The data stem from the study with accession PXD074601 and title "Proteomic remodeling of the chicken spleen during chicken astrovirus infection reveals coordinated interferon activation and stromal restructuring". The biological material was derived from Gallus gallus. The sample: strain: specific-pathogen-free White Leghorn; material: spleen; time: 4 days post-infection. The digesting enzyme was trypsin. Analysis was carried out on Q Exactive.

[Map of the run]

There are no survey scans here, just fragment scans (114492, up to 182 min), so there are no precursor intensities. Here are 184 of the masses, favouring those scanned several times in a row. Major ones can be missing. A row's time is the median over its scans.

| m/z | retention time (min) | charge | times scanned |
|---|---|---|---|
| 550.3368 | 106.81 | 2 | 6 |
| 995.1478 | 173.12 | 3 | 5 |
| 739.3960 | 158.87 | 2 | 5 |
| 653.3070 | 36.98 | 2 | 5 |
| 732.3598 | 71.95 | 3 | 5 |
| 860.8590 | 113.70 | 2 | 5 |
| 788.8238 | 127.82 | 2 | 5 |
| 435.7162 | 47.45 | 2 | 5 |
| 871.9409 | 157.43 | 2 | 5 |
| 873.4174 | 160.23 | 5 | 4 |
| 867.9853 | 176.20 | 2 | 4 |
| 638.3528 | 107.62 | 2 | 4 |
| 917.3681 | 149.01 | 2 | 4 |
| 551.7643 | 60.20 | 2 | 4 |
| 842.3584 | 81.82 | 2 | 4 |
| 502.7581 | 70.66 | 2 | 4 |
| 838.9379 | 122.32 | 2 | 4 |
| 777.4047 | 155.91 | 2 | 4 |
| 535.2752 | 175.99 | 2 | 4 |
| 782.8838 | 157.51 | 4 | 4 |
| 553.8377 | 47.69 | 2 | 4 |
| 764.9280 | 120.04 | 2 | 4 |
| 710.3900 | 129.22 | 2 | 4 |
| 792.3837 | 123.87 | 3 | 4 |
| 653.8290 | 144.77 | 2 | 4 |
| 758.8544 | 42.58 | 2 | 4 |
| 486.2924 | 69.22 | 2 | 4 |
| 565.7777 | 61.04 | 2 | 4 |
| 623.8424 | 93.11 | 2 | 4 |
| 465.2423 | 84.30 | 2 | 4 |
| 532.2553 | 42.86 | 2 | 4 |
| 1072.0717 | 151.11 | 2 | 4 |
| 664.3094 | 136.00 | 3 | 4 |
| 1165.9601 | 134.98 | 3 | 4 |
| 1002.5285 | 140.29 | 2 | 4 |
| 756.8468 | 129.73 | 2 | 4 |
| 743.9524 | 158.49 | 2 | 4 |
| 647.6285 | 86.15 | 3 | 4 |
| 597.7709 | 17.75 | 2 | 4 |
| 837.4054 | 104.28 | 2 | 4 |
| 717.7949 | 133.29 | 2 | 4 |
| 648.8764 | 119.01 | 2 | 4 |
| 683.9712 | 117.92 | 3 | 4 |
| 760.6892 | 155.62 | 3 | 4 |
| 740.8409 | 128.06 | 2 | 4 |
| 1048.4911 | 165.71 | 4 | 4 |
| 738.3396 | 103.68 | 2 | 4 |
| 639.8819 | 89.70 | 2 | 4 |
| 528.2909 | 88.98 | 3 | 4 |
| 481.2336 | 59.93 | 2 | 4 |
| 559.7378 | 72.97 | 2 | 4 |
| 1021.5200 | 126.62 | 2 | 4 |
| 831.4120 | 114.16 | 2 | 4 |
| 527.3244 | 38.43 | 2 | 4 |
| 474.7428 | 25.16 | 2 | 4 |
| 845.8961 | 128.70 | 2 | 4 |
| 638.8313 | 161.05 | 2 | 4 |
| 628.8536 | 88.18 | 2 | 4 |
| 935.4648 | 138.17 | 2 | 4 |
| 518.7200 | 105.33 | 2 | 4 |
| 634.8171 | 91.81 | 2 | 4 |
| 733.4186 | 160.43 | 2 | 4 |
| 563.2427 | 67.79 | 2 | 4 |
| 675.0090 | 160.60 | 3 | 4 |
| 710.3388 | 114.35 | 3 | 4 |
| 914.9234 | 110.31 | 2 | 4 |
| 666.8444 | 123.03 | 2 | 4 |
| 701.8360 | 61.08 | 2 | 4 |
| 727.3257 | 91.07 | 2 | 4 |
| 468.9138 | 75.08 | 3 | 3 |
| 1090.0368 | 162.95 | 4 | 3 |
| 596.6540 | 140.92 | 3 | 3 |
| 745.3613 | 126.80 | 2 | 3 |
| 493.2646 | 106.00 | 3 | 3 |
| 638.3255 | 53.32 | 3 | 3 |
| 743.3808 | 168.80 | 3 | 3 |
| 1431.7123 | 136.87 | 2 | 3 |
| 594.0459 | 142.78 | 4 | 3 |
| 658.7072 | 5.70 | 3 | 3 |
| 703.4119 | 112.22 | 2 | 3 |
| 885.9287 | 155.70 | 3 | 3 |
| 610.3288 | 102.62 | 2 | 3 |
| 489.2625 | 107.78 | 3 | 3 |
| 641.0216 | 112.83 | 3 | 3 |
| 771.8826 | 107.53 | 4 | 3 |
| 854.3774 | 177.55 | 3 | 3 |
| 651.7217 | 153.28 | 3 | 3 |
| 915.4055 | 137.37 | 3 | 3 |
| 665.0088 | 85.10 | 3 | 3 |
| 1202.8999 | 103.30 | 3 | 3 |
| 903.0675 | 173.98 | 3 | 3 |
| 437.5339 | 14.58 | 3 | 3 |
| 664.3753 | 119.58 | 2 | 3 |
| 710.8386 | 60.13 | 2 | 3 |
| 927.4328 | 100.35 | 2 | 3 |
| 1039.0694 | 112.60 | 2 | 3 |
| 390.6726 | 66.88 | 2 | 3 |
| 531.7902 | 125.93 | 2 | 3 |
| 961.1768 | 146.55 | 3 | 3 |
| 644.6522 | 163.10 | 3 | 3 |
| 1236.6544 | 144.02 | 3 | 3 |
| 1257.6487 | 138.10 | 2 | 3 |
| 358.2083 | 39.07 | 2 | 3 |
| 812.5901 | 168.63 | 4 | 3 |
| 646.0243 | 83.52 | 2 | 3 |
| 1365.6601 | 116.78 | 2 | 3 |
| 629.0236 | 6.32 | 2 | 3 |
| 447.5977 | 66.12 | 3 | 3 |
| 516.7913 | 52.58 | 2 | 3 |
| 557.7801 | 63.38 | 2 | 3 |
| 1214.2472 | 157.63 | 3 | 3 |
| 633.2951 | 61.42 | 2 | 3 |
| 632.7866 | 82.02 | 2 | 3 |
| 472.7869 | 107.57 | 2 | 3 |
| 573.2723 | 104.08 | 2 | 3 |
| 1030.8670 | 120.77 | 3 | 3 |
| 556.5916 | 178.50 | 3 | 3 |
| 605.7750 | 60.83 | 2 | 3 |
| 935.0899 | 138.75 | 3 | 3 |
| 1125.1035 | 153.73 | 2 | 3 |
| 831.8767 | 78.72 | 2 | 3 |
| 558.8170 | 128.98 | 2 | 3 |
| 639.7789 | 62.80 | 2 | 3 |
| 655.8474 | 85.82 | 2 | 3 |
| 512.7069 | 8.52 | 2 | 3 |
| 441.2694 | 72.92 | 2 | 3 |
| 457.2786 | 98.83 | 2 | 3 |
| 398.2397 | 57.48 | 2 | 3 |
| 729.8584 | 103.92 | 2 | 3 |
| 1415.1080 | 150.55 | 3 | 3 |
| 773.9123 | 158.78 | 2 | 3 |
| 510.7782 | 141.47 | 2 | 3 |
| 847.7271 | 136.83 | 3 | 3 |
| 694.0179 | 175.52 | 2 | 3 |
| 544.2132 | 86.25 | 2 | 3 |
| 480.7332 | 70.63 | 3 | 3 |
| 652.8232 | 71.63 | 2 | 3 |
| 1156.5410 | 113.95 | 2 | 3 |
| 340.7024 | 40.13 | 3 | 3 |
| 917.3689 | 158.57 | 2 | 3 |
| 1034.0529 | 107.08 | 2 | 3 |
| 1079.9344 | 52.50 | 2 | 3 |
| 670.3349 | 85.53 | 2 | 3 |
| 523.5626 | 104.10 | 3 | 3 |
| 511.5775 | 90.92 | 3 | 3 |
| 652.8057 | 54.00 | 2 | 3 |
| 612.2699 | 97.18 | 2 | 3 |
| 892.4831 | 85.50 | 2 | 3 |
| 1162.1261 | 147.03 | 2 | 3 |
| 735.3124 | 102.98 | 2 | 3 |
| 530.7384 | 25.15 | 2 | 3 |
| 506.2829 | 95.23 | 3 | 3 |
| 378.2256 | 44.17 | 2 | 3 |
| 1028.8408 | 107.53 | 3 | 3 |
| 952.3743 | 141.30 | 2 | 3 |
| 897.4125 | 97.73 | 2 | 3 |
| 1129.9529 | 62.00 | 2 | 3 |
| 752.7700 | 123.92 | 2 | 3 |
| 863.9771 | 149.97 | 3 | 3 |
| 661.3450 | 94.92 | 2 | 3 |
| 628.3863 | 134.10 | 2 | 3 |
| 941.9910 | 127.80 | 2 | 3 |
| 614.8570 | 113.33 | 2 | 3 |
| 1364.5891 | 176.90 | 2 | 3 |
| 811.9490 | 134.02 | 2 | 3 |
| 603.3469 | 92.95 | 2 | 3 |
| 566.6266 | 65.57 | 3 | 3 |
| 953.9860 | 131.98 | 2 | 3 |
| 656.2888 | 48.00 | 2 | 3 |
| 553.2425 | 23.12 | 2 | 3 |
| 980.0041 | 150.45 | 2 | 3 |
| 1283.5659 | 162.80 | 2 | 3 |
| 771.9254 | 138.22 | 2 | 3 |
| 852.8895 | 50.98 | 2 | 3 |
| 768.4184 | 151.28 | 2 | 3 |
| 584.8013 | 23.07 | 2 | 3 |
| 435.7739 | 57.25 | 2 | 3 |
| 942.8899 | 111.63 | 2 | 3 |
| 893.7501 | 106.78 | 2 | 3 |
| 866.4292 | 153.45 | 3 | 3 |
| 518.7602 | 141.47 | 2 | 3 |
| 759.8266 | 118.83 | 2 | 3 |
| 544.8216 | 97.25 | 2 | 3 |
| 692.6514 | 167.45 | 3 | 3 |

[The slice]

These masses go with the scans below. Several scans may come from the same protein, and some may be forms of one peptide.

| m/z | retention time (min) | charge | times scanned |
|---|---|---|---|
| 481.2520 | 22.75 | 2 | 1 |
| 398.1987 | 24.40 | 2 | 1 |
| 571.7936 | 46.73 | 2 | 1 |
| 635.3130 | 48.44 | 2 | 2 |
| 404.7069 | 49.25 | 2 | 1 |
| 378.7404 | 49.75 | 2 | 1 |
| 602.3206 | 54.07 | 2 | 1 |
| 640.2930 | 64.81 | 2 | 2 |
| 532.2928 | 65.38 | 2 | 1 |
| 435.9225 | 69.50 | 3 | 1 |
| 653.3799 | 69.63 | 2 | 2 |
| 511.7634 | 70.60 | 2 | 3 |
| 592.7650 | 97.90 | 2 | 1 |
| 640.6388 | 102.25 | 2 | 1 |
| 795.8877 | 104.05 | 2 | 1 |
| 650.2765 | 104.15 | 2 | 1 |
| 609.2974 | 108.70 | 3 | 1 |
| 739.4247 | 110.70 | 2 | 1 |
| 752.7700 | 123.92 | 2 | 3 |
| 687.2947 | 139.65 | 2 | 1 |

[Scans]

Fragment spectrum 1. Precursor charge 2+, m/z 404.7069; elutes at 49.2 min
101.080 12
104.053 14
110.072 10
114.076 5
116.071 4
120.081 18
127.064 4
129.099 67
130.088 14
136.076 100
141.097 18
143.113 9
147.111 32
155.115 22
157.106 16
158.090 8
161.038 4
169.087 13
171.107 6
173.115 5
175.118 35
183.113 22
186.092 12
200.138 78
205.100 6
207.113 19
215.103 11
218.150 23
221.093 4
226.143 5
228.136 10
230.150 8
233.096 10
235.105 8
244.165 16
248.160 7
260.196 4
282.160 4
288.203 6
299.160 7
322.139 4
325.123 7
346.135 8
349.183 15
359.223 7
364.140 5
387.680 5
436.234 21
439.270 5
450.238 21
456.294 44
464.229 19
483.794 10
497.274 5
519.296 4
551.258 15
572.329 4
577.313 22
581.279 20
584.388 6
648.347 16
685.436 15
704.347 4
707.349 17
Candidates, best first: {"NLMTMAK": "60%"}
Source protein: Vesicle amine transport 1 (VAT1, A0A8V0ZQV0), if the peptide is right
Ions assigned: y1+ at 147.111 | y2+ at 218.150 | y4+ at 450.238 | y5+ at 581.279 | b2+ at 228.136 | y1-NH3+ at 130.088 | a2+ at 200.138 | immonium M at 104.053

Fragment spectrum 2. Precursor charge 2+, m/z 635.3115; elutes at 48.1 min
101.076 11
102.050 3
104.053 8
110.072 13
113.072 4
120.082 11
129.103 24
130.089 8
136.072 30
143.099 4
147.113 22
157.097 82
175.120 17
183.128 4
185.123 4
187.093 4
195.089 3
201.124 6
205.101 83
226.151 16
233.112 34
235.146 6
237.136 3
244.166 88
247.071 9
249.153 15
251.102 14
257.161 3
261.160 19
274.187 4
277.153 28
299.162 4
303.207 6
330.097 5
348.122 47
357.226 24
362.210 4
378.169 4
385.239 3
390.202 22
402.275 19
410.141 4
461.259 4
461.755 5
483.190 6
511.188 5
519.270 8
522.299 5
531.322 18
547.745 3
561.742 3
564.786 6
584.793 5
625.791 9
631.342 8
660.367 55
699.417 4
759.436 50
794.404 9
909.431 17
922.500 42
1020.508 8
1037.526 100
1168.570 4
Candidates, best first: {"TMDYVEEVRK": "99%"}
Source protein: Vesicle amine transport 1 (VAT1, A0A8V0ZQV0)
Ions assigned: y1+ at 147.113 | y4+ at 531.322 | y5+ at 660.367 | y6+ at 759.436 | y7+ at 922.500 | y7++ at 461.755 | y8+ at 1037.526 | y8++ at 519.270 | y9+ at 1168.570 | y9++ at 584.793 | b3+ at 348.122 | b4+ at 511.188 | y1-H2O+ at 129.103 | y1-NH3+ at 130.089 | y8-NH3+ at 1020.508 | a2+ at 205.101 | a4+ at 483.190 | int(DYV) at 378.169 | int(MDY) at 410.141 | immonium M at 104.053

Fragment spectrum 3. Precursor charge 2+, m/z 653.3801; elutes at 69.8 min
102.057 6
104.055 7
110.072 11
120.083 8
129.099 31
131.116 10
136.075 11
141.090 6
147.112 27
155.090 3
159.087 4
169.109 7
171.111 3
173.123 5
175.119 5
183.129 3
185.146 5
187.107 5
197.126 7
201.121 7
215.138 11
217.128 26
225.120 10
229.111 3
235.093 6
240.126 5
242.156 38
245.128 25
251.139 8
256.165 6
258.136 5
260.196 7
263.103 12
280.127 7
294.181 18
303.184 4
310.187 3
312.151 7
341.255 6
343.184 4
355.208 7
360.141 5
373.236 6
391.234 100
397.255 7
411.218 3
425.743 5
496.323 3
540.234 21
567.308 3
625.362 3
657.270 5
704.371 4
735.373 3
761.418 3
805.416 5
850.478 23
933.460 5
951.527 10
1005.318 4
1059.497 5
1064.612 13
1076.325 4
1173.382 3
Candidates, best first: {"IQLTPQEVHLK": "99%"}
Source protein: Integrin beta (ITGB2, A0A8V0YJ29)
Ions assigned: y1+ at 147.112 | y2+ at 260.196 | y3+ at 397.255 | y4+ at 496.323 | y5+ at 625.362 | y7+ at 850.478 | y7++ at 425.743 | y8+ at 951.527 | y9+ at 1064.612 | b2-NH3+ at 225.120 | immonium H at 110.072

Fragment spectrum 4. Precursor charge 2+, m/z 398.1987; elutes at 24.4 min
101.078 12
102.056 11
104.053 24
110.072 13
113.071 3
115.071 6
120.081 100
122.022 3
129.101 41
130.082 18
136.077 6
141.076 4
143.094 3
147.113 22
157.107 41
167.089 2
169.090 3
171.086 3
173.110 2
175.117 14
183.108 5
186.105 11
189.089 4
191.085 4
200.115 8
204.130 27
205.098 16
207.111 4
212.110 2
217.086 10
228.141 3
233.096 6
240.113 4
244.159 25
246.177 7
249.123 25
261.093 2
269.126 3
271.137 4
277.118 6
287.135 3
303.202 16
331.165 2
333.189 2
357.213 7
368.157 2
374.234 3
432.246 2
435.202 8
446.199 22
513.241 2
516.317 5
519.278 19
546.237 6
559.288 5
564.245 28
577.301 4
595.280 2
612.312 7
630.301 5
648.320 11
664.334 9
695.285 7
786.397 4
Candidates, best first: {"FESEVGK": "99%"}
Source protein: Integrin beta (ITGB2, A0A8V0YJ29)
Ions assigned: y1+ at 147.113 | y3+ at 303.202 | y4+ at 432.246 | y5+ at 519.278 | y6+ at 648.320 | b2+ at 277.118 | y1-H2O+ at 129.101 | a2+ at 249.123 | immonium E at 102.056 | immonium F at 120.081

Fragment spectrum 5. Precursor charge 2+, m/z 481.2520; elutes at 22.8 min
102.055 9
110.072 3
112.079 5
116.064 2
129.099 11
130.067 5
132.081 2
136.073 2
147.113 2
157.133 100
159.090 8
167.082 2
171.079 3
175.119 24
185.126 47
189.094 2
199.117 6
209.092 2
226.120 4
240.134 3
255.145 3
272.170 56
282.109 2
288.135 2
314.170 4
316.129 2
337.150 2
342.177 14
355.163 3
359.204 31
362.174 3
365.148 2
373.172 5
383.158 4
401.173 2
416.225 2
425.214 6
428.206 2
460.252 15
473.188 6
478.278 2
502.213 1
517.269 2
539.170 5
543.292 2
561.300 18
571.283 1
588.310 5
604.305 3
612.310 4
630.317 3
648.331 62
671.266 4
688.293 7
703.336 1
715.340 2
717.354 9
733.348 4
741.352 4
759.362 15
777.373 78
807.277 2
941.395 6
Candidates, best first: {"ALESTTPSR": "98%"}
Source protein: Integrin beta (ITGB2, A0A8V0YJ29)
Ions assigned: y1+ at 175.119 | y3+ at 359.204 | y4+ at 460.252 | y5+ at 561.300 | y6+ at 648.331 | y7+ at 777.373 | b2+ at 185.126 | b3+ at 314.170 | y3-NH3+ at 342.177 | y5-H2O+ at 543.292 | y6-H2O+ at 630.317 | y7-H2O+ at 759.362 | a2+ at 157.133 | immonium E at 102.055

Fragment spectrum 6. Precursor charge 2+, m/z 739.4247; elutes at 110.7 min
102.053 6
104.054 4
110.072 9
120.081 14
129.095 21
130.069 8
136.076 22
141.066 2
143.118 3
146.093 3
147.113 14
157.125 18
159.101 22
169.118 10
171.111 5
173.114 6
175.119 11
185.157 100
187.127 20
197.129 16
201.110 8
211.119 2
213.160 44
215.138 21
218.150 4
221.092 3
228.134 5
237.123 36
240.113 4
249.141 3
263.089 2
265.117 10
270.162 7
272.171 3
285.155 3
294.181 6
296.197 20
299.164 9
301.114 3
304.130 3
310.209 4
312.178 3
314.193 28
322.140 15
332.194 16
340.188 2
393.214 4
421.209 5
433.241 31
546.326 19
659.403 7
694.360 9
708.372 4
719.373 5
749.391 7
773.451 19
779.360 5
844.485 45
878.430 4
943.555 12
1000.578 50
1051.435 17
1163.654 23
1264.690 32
Candidates, best first: {"VITYGVANLITGQK picked at isotope +1": "99%"}
Source protein: Vesicle amine transport 1 (VAT1, A0A8V0ZQV0)
Ions assigned: y1+ at 147.113 | y3+ at 332.194 | y4+ at 433.241 | y5+ at 546.326 | y6+ at 659.403 | y7+ at 773.451 | y8+ at 844.485 | y9+ at 943.555 | y10+ at 1000.578 | y11+ at 1163.654 | y12+ at 1264.690 | b2+ at 213.160 | b3-H2O+ at 296.197 | int(VA-CO) at 143.118 | int(VA) at 171.111 | int(IT-H2O) at 197.129 | int(IT) at 215.138 | int(YG) at 221.092 | int(NL) at 228.134 | int(TY-CO) at 237.123 | int(TY) at 265.117 | int(VAN) at 285.155 | int(TYG-H2O) at 304.130 | int(TYG) at 322.140 | int(TYGV) at 421.209 | immonium Y at 136.076

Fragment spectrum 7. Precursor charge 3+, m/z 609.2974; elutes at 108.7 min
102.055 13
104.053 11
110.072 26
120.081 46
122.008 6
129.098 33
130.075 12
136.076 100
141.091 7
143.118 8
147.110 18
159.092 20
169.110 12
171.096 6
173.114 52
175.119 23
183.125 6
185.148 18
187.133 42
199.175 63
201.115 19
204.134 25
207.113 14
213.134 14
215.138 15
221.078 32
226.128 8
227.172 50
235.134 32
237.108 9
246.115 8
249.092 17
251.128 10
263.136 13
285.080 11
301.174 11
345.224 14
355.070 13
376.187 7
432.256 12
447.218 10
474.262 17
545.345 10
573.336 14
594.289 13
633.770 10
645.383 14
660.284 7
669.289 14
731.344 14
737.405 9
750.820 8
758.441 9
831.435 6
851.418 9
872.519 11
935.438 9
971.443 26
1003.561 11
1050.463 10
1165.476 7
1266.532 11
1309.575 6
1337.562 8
Candidates, best first: {"LLVYATDDGFHFAGDGK": "99%"}
Source protein: Integrin beta (ITGB2, A0A8V0YJ29)
Ions assigned: y2+ at 204.134 | y4+ at 376.187 | y5+ at 447.218 | y6+ at 594.289 | y7+ at 731.344 | y9+ at 935.438 | y10+ at 1050.463 | y11+ at 1165.476 | y12+ at 1266.532 | y12++ at 633.770 | y13+ at 1337.562 | y13++ at 669.289 | y14++ at 750.820 | b2+ at 227.172 | y13-H2O++ at 660.284 | immonium H at 110.072 | immonium F at 120.081 | immonium Y at 136.076

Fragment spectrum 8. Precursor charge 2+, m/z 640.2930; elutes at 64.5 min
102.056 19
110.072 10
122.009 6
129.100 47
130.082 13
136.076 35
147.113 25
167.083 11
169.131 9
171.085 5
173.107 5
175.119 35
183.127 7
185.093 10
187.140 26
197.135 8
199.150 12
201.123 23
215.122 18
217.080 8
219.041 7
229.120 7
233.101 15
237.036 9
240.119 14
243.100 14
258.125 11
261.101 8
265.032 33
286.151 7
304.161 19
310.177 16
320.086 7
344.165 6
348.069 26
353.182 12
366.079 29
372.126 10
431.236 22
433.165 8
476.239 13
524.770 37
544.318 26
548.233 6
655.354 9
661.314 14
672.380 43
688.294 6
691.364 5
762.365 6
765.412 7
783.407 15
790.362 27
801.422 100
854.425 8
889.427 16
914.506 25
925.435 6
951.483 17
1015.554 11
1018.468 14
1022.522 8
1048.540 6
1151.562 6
Candidates, best first: {"C[Methylthio]DTIEQLQQR": "99%"}
Source protein: Integrin beta (ITGB2, A0A8V0YJ29)
Ions assigned: y1+ at 175.119 | y3+ at 431.236 | y4+ at 544.318 | y5+ at 672.380 | y6+ at 801.422 | y7+ at 914.506 | y8+ at 1015.554 | b2+ at 265.032 | b3+ at 366.079 | y2-NH3+ at 286.151 | y5-NH3+ at 655.354 | y6-H2O+ at 783.407 | b3-H2O+ at 348.069 | a1+ at 122.009 | a2+ at 237.036 | immonium E at 102.056

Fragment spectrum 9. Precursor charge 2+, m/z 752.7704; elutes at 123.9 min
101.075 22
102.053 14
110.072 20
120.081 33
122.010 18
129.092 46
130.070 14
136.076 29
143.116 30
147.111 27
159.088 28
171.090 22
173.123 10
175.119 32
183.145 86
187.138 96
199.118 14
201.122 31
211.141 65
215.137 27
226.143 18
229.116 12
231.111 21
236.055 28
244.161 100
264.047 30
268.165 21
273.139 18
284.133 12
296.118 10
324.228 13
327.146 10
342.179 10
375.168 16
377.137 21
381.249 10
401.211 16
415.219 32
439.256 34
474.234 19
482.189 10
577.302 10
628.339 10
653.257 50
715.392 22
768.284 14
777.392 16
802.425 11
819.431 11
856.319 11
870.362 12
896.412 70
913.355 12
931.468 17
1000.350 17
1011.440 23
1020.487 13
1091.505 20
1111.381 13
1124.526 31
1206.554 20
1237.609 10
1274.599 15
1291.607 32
Candidates, best first: {"NC[Methylthio]IQSGPGC[Methylthio]AWC[Methylthio]K": "90%"}
Source protein: Integrin beta (ITGB2, A0A8V0YJ29)
Ions assigned: y1+ at 147.111 | y3+ at 482.189 | y9+ at 1000.350 | b2+ at 264.047 | y10-NH3+ at 1111.381 | a2+ at 236.055

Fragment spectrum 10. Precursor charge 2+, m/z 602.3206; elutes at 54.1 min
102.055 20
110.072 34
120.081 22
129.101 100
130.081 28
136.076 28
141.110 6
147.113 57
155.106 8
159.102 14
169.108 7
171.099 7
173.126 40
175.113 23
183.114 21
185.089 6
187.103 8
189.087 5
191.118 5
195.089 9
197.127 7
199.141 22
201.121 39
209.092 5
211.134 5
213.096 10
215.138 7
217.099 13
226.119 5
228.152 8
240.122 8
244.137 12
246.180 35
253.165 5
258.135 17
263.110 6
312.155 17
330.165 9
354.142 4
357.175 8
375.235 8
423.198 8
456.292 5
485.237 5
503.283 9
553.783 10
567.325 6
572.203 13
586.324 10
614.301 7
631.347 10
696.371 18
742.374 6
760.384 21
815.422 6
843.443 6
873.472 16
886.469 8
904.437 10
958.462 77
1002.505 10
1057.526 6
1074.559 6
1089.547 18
Candidates, best first: {"LSELEQNIEK picked at isotope +1": "90%"}
Source protein: Formin binding protein 1 (FNBP1, A0A8V1A961)
Ions assigned: y1+ at 147.113 | y4+ at 503.283 | y5+ at 631.347 | y6+ at 760.384 | y7+ at 873.472 | y8+ at 1002.505 | y9+ at 1089.547 | b2+ at 201.121 | b3+ at 330.165 | y1-H2O+ at 129.101 | y6-H2O+ at 742.374 | b2-H2O+ at 183.114 | b3-H2O+ at 312.155 | a2+ at 173.126 | int(NIE) at 357.175 | int(LEQN) at 485.237 | immonium E at 102.055
Probably co-isolated: IREPAEFDVK (2+, m/z 602.32): y2+ at 246.180 | b5+ at 567.325 | b6+ at 696.371 | b8+ at 958.462 | b9+ at 1057.526

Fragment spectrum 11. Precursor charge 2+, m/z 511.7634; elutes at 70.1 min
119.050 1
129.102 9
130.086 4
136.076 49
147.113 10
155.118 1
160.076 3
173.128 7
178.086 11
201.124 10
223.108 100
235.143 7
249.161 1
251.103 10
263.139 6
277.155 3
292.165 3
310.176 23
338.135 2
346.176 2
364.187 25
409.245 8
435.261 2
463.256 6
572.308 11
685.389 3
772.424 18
Candidates, best first: {"SYSIYVYK": "99%"}
Source protein: Histone H2B 1/2/3/4/6 (H2B-I, P0C1H3) (or a close relative)
Ions assigned: y1+ at 147.113 | y2+ at 310.176 | y3+ at 409.245 | y4+ at 572.308 | y5+ at 685.389 | y6+ at 772.424 | b2+ at 251.103 | b3+ at 338.135 | y1-H2O+ at 129.102 | y1-NH3+ at 130.086 | y2-H2O+ at 292.165 | a2+ at 223.108 | int(SI-CO) at 173.128 | int(SI) at 201.124 | int(YV-CO) at 235.143 | int(IY-CO) at 249.161 | int(YV) at 263.139 | int(IY) at 277.155 | int(YSI-H2O) at 346.176 | int(YSI) at 364.187 | int(SIYV) at 463.256 | immonium Y at 136.076

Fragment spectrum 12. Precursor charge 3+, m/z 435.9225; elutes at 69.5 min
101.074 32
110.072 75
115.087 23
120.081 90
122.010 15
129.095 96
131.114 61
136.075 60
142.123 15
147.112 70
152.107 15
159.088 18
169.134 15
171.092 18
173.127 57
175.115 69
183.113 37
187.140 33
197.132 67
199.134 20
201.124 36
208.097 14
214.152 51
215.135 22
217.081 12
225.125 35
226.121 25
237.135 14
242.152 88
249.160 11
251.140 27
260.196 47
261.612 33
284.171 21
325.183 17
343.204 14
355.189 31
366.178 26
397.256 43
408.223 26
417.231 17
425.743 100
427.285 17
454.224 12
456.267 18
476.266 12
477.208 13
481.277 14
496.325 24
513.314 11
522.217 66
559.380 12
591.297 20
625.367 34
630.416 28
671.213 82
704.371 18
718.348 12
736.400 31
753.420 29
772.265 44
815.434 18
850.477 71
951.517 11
The same neutral mass as scan 3, at another charge and at about the same time. Shared peaks include that scan's y1+, y2+, y3+, y4+, y5+, y7+, y7++ and y8+.
Candidates, best first: {"IQLTPQEVHLK": "99%"}
Source protein: Integrin beta (ITGB2, A0A8V0YJ29)
Ions assigned: y1+ at 147.112 | y2+ at 260.196 | y3+ at 397.256 | y3++ at 199.134 | y4+ at 496.325 | y5+ at 625.367 | y6+ at 753.420 | y7+ at 850.477 | y7++ at 425.743 | y8+ at 951.517 | y8++ at 476.266 | b2+ at 242.152 | y6-NH3+ at 736.400 | y7-NH3++ at 417.231 | b2-NH3+ at 225.125 | a2+ at 214.152 | int(EVH) at 366.178 | int(PQEVHL) at 704.371 | immonium H at 110.072

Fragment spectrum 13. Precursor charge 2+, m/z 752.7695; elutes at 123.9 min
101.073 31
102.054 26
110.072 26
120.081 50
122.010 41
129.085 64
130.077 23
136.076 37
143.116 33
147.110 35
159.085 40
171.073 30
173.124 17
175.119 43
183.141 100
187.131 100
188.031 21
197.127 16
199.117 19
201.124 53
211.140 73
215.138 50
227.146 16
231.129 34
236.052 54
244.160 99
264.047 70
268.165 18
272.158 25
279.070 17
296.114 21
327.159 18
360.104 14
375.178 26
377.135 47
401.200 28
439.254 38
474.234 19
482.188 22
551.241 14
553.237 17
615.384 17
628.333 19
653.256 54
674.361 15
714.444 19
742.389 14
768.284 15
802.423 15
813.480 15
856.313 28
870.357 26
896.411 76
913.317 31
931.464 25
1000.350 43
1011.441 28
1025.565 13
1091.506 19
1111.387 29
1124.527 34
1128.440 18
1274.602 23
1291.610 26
The same precursor as scan 9 and at about the same time. Recurring here: scan 9's b2+, y1+, y3+ and y9+.
Candidates, best first: {"NC[Methylthio]IQSGPGC[Methylthio]AWC[Methylthio]K": "99%"}
Source protein: Integrin beta (ITGB2, A0A8V0YJ29)
Ions assigned: y1+ at 147.110 | y2+ at 296.114 | y3+ at 482.188 | y4+ at 553.237 | y7+ at 856.313 | y8+ at 913.317 | y9+ at 1000.350 | b2+ at 264.047 | b3+ at 377.135 | y10-NH3+ at 1111.387 | b3-NH3+ at 360.104 | a2+ at 236.052 | immonium Q at 101.073
Probably co-isolated: EVDDLEQWIAER (2+, m/z 751.86): y1+ at 175.119 | y5+ at 674.361 | y6+ at 802.423 | y7+ at 931.464 | y10+ at 1274.602

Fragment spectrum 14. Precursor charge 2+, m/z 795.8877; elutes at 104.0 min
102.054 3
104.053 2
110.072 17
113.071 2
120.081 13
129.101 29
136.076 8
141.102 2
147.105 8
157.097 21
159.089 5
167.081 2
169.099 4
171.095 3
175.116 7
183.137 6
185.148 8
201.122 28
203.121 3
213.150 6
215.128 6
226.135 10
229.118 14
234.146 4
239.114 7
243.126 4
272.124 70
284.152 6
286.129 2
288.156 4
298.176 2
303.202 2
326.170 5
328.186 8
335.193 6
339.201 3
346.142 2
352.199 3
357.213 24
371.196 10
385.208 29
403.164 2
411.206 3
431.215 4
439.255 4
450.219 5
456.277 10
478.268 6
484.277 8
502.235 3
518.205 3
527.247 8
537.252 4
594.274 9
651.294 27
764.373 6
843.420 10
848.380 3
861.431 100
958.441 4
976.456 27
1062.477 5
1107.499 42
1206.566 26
Candidates, best first: {"GVDIVMDPLGGSDTSK": "99%"}
Source protein: Vesicle amine transport 1 (VAT1, A0A8V0ZQV0)
Ions assigned: y2+ at 234.146 | y3+ at 335.193 | y4+ at 450.219 | y5+ at 537.252 | y6+ at 594.274 | y7+ at 651.294 | y8+ at 764.373 | y9+ at 861.431 | y9++ at 431.215 | y10+ at 976.456 | y11+ at 1107.499 | y12+ at 1206.566 | b2+ at 157.097 | b3+ at 272.124 | b4+ at 385.208 | b5+ at 484.277 | y9-H2O+ at 843.420 | y10-H2O+ at 958.441 | a2+ at 129.101 | a4+ at 357.213 | int(DI-CO) at 201.122 | int(DI) at 229.118 | int(DPL) at 326.170 | int(VDI) at 328.186 | int(VMD) at 346.142 | int(PLGGSD) at 527.247 | immonium M at 104.053

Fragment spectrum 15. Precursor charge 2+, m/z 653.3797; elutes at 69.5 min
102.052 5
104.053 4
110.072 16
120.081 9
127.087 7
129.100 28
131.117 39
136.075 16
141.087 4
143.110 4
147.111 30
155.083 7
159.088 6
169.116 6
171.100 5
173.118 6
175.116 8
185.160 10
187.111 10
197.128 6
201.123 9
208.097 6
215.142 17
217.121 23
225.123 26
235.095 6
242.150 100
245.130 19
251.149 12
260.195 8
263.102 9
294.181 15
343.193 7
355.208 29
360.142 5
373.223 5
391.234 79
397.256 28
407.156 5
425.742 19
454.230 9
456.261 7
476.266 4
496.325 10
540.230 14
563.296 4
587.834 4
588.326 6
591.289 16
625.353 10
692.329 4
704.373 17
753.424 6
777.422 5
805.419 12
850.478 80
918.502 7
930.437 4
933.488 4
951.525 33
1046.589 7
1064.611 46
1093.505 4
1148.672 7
The same precursor as scan 3 and at about the same time. Shared peaks include scan 3's y1+, y2+, y3+, y4+, y7+, y7++, y8+ and y9+.
Candidates, best first: {"IQLTPQEVHLK": "99%"}
Source protein: Integrin beta (ITGB2, A0A8V0YJ29)
Ions assigned: y1+ at 147.111 | y2+ at 260.195 | y3+ at 397.256 | y4+ at 496.325 | y6+ at 753.424 | y7+ at 850.478 | y7++ at 425.742 | y8+ at 951.525 | y8++ at 476.266 | y9+ at 1064.611 | b2+ at 242.150 | y10-H2O++ at 587.834 | y10-NH3++ at 588.326 | b2-NH3+ at 225.123 | int(HL) at 251.149 | int(PQEV) at 454.230 | int(PQEVH) at 591.289 | int(PQEVHL) at 704.373 | immonium H at 110.072

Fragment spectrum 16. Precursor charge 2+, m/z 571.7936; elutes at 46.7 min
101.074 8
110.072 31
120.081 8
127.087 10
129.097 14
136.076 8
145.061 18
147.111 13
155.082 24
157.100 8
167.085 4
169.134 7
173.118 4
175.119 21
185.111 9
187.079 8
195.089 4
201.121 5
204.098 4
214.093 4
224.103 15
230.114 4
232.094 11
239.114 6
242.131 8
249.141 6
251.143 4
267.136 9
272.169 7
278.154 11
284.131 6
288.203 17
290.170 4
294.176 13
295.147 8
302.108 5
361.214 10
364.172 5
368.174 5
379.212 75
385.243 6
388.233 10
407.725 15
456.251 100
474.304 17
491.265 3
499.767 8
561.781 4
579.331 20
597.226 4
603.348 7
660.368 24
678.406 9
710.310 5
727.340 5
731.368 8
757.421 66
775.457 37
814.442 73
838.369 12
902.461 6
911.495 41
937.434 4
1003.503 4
Candidates, best first: {"SGSPGPGELSVR": "99%"}
Source protein: Vesicle amine transport 1 (VAT1, A0A8V0ZQV0)
Ions assigned: y1+ at 175.119 | y4+ at 474.304 | y5+ at 603.348 | y6+ at 660.368 | y7+ at 757.421 | y7++ at 379.212 | y8+ at 814.442 | y8++ at 407.725 | y9+ at 911.495 | y9++ at 456.251 | y10++ at 499.767 | b2+ at 145.061 | b3+ at 232.094 | a3+ at 204.098 | int(PG-CO) at 127.087 | int(PG) at 155.082

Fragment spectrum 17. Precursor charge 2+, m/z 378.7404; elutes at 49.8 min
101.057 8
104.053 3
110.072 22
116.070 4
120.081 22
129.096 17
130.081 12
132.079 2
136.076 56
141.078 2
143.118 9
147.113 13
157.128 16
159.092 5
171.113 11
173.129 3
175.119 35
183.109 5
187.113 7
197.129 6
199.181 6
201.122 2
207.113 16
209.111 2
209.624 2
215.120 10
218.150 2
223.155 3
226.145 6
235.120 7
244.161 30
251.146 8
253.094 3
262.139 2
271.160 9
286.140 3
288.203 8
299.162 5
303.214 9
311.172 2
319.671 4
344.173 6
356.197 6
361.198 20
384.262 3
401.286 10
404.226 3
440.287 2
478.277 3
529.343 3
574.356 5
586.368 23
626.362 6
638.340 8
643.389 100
Candidates, best first: {"LGGQLLR": "99%"}
Source protein: Integrin beta (ITGB2, A0A8V0YJ29)
Ions assigned: y1+ at 175.119 | y2+ at 288.203 | y3+ at 401.286 | y4+ at 529.343 | y5+ at 586.368 | y6+ at 643.389 | b2+ at 171.113 | b4+ at 356.197 | y3-NH3+ at 384.262 | y6-NH3+ at 626.362 | a2+ at 143.118

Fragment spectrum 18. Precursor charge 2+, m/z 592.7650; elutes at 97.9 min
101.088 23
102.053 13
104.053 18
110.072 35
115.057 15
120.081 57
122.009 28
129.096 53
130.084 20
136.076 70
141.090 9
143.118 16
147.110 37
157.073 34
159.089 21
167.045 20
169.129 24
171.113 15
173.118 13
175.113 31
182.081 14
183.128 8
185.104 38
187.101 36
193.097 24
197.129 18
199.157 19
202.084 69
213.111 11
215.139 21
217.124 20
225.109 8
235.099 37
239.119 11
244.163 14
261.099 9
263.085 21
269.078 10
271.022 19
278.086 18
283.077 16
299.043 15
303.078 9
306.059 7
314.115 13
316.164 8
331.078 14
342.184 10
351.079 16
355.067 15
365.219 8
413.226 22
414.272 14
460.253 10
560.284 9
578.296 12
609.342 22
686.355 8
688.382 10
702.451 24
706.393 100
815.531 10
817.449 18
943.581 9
Candidates, best first: {"SNC[Methylthio]QPPFAFK": "99%"}
Source protein: Integrin beta (ITGB2, A0A8V0YJ29)
Ions assigned: y1+ at 147.110 | y3+ at 365.219 | y5+ at 609.342 | y6+ at 706.393 | b2+ at 202.084 | b3+ at 351.079 | y1-NH3+ at 130.084 | int(PFA) at 316.164 | int(PPF) at 342.184 | int(PPFAF) at 560.284 | immonium F at 120.081

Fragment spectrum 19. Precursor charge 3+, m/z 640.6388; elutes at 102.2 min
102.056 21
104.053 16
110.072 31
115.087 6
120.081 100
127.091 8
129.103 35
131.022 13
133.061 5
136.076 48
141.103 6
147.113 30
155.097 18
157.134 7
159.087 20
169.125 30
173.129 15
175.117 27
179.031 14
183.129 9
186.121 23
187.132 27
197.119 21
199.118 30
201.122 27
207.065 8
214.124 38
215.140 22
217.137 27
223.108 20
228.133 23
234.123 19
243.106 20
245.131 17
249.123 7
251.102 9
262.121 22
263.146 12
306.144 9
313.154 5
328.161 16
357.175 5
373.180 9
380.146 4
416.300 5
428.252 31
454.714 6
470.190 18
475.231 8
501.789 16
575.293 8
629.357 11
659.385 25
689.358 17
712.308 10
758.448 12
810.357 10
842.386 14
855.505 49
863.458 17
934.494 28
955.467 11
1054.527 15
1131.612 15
Candidates, best first: {"GC[Methylthio]PENEIEFPVNEIKR": "90%"}
Source protein: Integrin beta (ITGB2, A0A8V0YJ29)
Ions assigned: y1+ at 175.117 | y3+ at 416.300 | y5+ at 659.385 | y6+ at 758.448 | y7+ at 855.505 | y7++ at 428.252 | y8++ at 501.789 | y9+ at 1131.612 | a2+ at 179.031 | int(NEI) at 357.175 | int(PENE) at 470.190 | int(PENEIE) at 712.308 | immonium E at 102.056 | immonium F at 120.081

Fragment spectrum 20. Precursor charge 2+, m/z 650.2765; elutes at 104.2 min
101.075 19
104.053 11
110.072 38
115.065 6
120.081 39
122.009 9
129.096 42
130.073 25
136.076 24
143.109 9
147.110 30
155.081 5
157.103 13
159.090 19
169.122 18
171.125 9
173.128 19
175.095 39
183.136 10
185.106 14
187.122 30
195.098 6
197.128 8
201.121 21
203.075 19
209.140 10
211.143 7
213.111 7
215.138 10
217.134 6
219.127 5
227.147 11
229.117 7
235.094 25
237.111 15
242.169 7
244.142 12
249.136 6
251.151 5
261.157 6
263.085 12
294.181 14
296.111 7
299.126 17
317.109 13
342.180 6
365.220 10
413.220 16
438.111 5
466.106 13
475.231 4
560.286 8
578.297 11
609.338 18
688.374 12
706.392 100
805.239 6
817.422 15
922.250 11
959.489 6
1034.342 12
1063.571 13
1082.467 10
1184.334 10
Compared with scan 18, this peptide measures about 115.02 Da heavier. Shared peaks include scan 18's y3+, y5+ and y6+. Moved by the same mass: scan 18's b2+ to 317.109 (b3+ here), b3+ to 466.106 (b4+ here).
Candidates, best first: {"DSNC[Methylthio]QPPFAFK": "99%"}
Source protein: Integrin beta (ITGB2, A0A8V0YJ29)
Ions assigned: y2+ at 294.181 | y3+ at 365.220 | y5+ at 609.338 | y6+ at 706.392 | b3+ at 317.109 | b4+ at 466.106 | y7-NH3+ at 817.422 | a4+ at 438.111 | int(PPF) at 342.180 | int(PPFA) at 413.220 | int(PPFAF) at 560.286 | immonium F at 120.081

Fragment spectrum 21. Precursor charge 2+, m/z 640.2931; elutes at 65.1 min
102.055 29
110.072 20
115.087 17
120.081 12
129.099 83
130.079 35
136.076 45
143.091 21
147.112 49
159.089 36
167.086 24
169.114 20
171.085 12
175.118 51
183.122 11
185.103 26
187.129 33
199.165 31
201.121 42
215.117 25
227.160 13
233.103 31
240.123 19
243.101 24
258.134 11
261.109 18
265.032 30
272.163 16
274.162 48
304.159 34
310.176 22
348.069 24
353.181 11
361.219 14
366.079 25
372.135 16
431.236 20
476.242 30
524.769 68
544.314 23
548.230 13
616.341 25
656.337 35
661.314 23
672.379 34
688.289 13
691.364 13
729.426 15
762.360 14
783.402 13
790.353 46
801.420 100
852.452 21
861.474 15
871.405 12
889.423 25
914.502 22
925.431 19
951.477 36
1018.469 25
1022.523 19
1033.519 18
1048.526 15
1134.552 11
Same precursor as scan 8. The peaks in common include scan 8's b2+, b3+, y1+, y3+, y4+, y5+, y6+ and y7+.
Candidates, best first: {"C[Methylthio]DTIEQLQQR": "99%"}
Source protein: Integrin beta (ITGB2, A0A8V0YJ29)
Ions assigned: y1+ at 175.118 | y3+ at 431.236 | y4+ at 544.314 | y5+ at 672.379 | y6+ at 801.420 | y7+ at 914.502 | b2+ at 265.032 | b3+ at 366.079 | y6-H2O+ at 783.402 | b3-H2O+ at 348.069 | immonium E at 102.055

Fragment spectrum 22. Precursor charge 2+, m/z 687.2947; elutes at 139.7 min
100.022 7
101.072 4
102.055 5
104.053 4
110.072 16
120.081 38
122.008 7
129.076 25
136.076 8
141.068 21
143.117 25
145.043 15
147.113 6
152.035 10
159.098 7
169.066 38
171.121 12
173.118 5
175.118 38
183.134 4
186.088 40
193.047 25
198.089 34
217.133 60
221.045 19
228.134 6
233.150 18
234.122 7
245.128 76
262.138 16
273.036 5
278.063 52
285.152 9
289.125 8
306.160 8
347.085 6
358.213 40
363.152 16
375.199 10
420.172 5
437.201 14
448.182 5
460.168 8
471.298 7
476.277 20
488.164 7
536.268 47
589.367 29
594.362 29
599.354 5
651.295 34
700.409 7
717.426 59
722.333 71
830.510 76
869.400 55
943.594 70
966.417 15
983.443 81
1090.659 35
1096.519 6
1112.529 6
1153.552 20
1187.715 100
Candidates, best first: {"AC[Methylthio]GLNFADVMMR": "99%"}
Source protein: Vesicle amine transport 1 (VAT1, A0A8V0ZQV0)
Ions assigned: y1+ at 175.118 | y2+ at 306.160 | y3+ at 437.201 | y4+ at 536.268 | y5+ at 651.295 | y6+ at 722.333 | y7+ at 869.400 | y8+ at 983.443 | y9+ at 1096.519 | y10+ at 1153.552 | b3+ at 278.063 | y3-NH3+ at 420.172 | y8-NH3+ at 966.417 | b5-NH3+ at 488.164 | a2+ at 193.047 | int(LNF) at 375.199 | int(NFAD) at 448.182 | immonium M at 104.053 | immonium F at 120.081

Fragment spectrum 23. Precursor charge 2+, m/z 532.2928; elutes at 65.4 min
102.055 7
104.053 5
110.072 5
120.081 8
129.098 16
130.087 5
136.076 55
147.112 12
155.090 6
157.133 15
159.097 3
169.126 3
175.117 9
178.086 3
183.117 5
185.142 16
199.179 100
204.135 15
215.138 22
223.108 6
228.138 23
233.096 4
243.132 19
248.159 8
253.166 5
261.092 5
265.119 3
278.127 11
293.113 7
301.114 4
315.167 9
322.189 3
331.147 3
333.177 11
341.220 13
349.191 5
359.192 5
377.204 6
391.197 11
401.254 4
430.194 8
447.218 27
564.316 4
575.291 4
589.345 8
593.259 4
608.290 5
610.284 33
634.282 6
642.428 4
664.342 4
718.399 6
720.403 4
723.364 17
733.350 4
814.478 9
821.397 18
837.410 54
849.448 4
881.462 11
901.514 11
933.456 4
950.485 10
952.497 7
Candidates, best first: {"LINLYNEGK": "99%"}
Source protein: Vesicle amine transport 1 (VAT1, A0A8V0ZQV0)
Ions assigned: y1+ at 147.112 | y2+ at 204.135 | y3+ at 333.177 | y4+ at 447.218 | y5+ at 610.284 | y6+ at 723.364 | y7+ at 837.410 | y8+ at 950.485 | b3+ at 341.220 | y1-NH3+ at 130.087 | y3-H2O+ at 315.167 | y4-NH3+ at 430.194 | y5-NH3+ at 593.259 | y8-NH3+ at 933.456 | a2+ at 199.179 | int(NEG) at 301.114 | int(NLY) at 391.197 | immonium E at 102.055 | immonium Y at 136.076

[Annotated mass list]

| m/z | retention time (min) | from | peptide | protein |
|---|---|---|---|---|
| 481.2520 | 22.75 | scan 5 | ALESTTPSR | ITGB2 |
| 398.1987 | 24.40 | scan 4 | FESEVGK | ITGB2 |
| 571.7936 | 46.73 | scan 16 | SGSPGPGELSVR | VAT1 |
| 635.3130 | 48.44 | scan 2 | TMDYVEEVRK | VAT1 |
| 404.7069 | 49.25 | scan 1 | NLMTMAK (uncertain) | VAT1, if the peptide is right |
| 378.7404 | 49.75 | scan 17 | LGGQLLR | ITGB2 |
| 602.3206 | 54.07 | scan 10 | LSELEQNIEK picked at isotope +1 | FNBP1 |
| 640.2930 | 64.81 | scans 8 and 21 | C[Methylthio]DTIEQLQQR | ITGB2 |
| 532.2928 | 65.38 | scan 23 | LINLYNEGK | VAT1 |
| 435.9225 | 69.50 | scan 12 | IQLTPQEVHLK | ITGB2 |
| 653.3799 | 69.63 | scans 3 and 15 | IQLTPQEVHLK | ITGB2 |
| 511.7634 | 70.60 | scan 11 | SYSIYVYK | H2B-I (or a close relative) |
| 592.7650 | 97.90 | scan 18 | SNC[Methylthio]QPPFAFK | ITGB2 |
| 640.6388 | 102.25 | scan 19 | GC[Methylthio]PENEIEFPVNEIKR | ITGB2 |
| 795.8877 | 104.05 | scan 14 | GVDIVMDPLGGSDTSK | VAT1 |
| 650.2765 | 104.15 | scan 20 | DSNC[Methylthio]QPPFAFK | ITGB2 |
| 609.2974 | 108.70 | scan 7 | LLVYATDDGFHFAGDGK | ITGB2 |
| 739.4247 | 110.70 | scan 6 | VITYGVANLITGQK picked at isotope +1 | VAT1 |
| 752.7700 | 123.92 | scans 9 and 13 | NC[Methylthio]IQSGPGC[Methylthio]AWC[Methylthio]K | ITGB2 |
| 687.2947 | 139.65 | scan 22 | AC[Methylthio]GLNFADVMMR | VAT1 |

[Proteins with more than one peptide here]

- Scans 2, 6, 14, 16, 22 and 23: 6 peptides of Vesicle amine transport 1 (VAT1, A0A8V0ZQV0). These scans cover residues 54-65, 68-79, 225-234, 239-254, 265-278 and 328-336 of its 353 residues. Scan 1 may belong here too.
- Scans 3, 4, 5, 7, 8, 9, 12, 13, 15, 17, 18, 19, 20 and 21: 10 peptides of Integrin beta (ITGB2, A0A8V0YJ29). These scans cover residues 66-78, 93-118, 128-138, 181-196, 227-237, 249-255 and 290-306 of its 802 residues.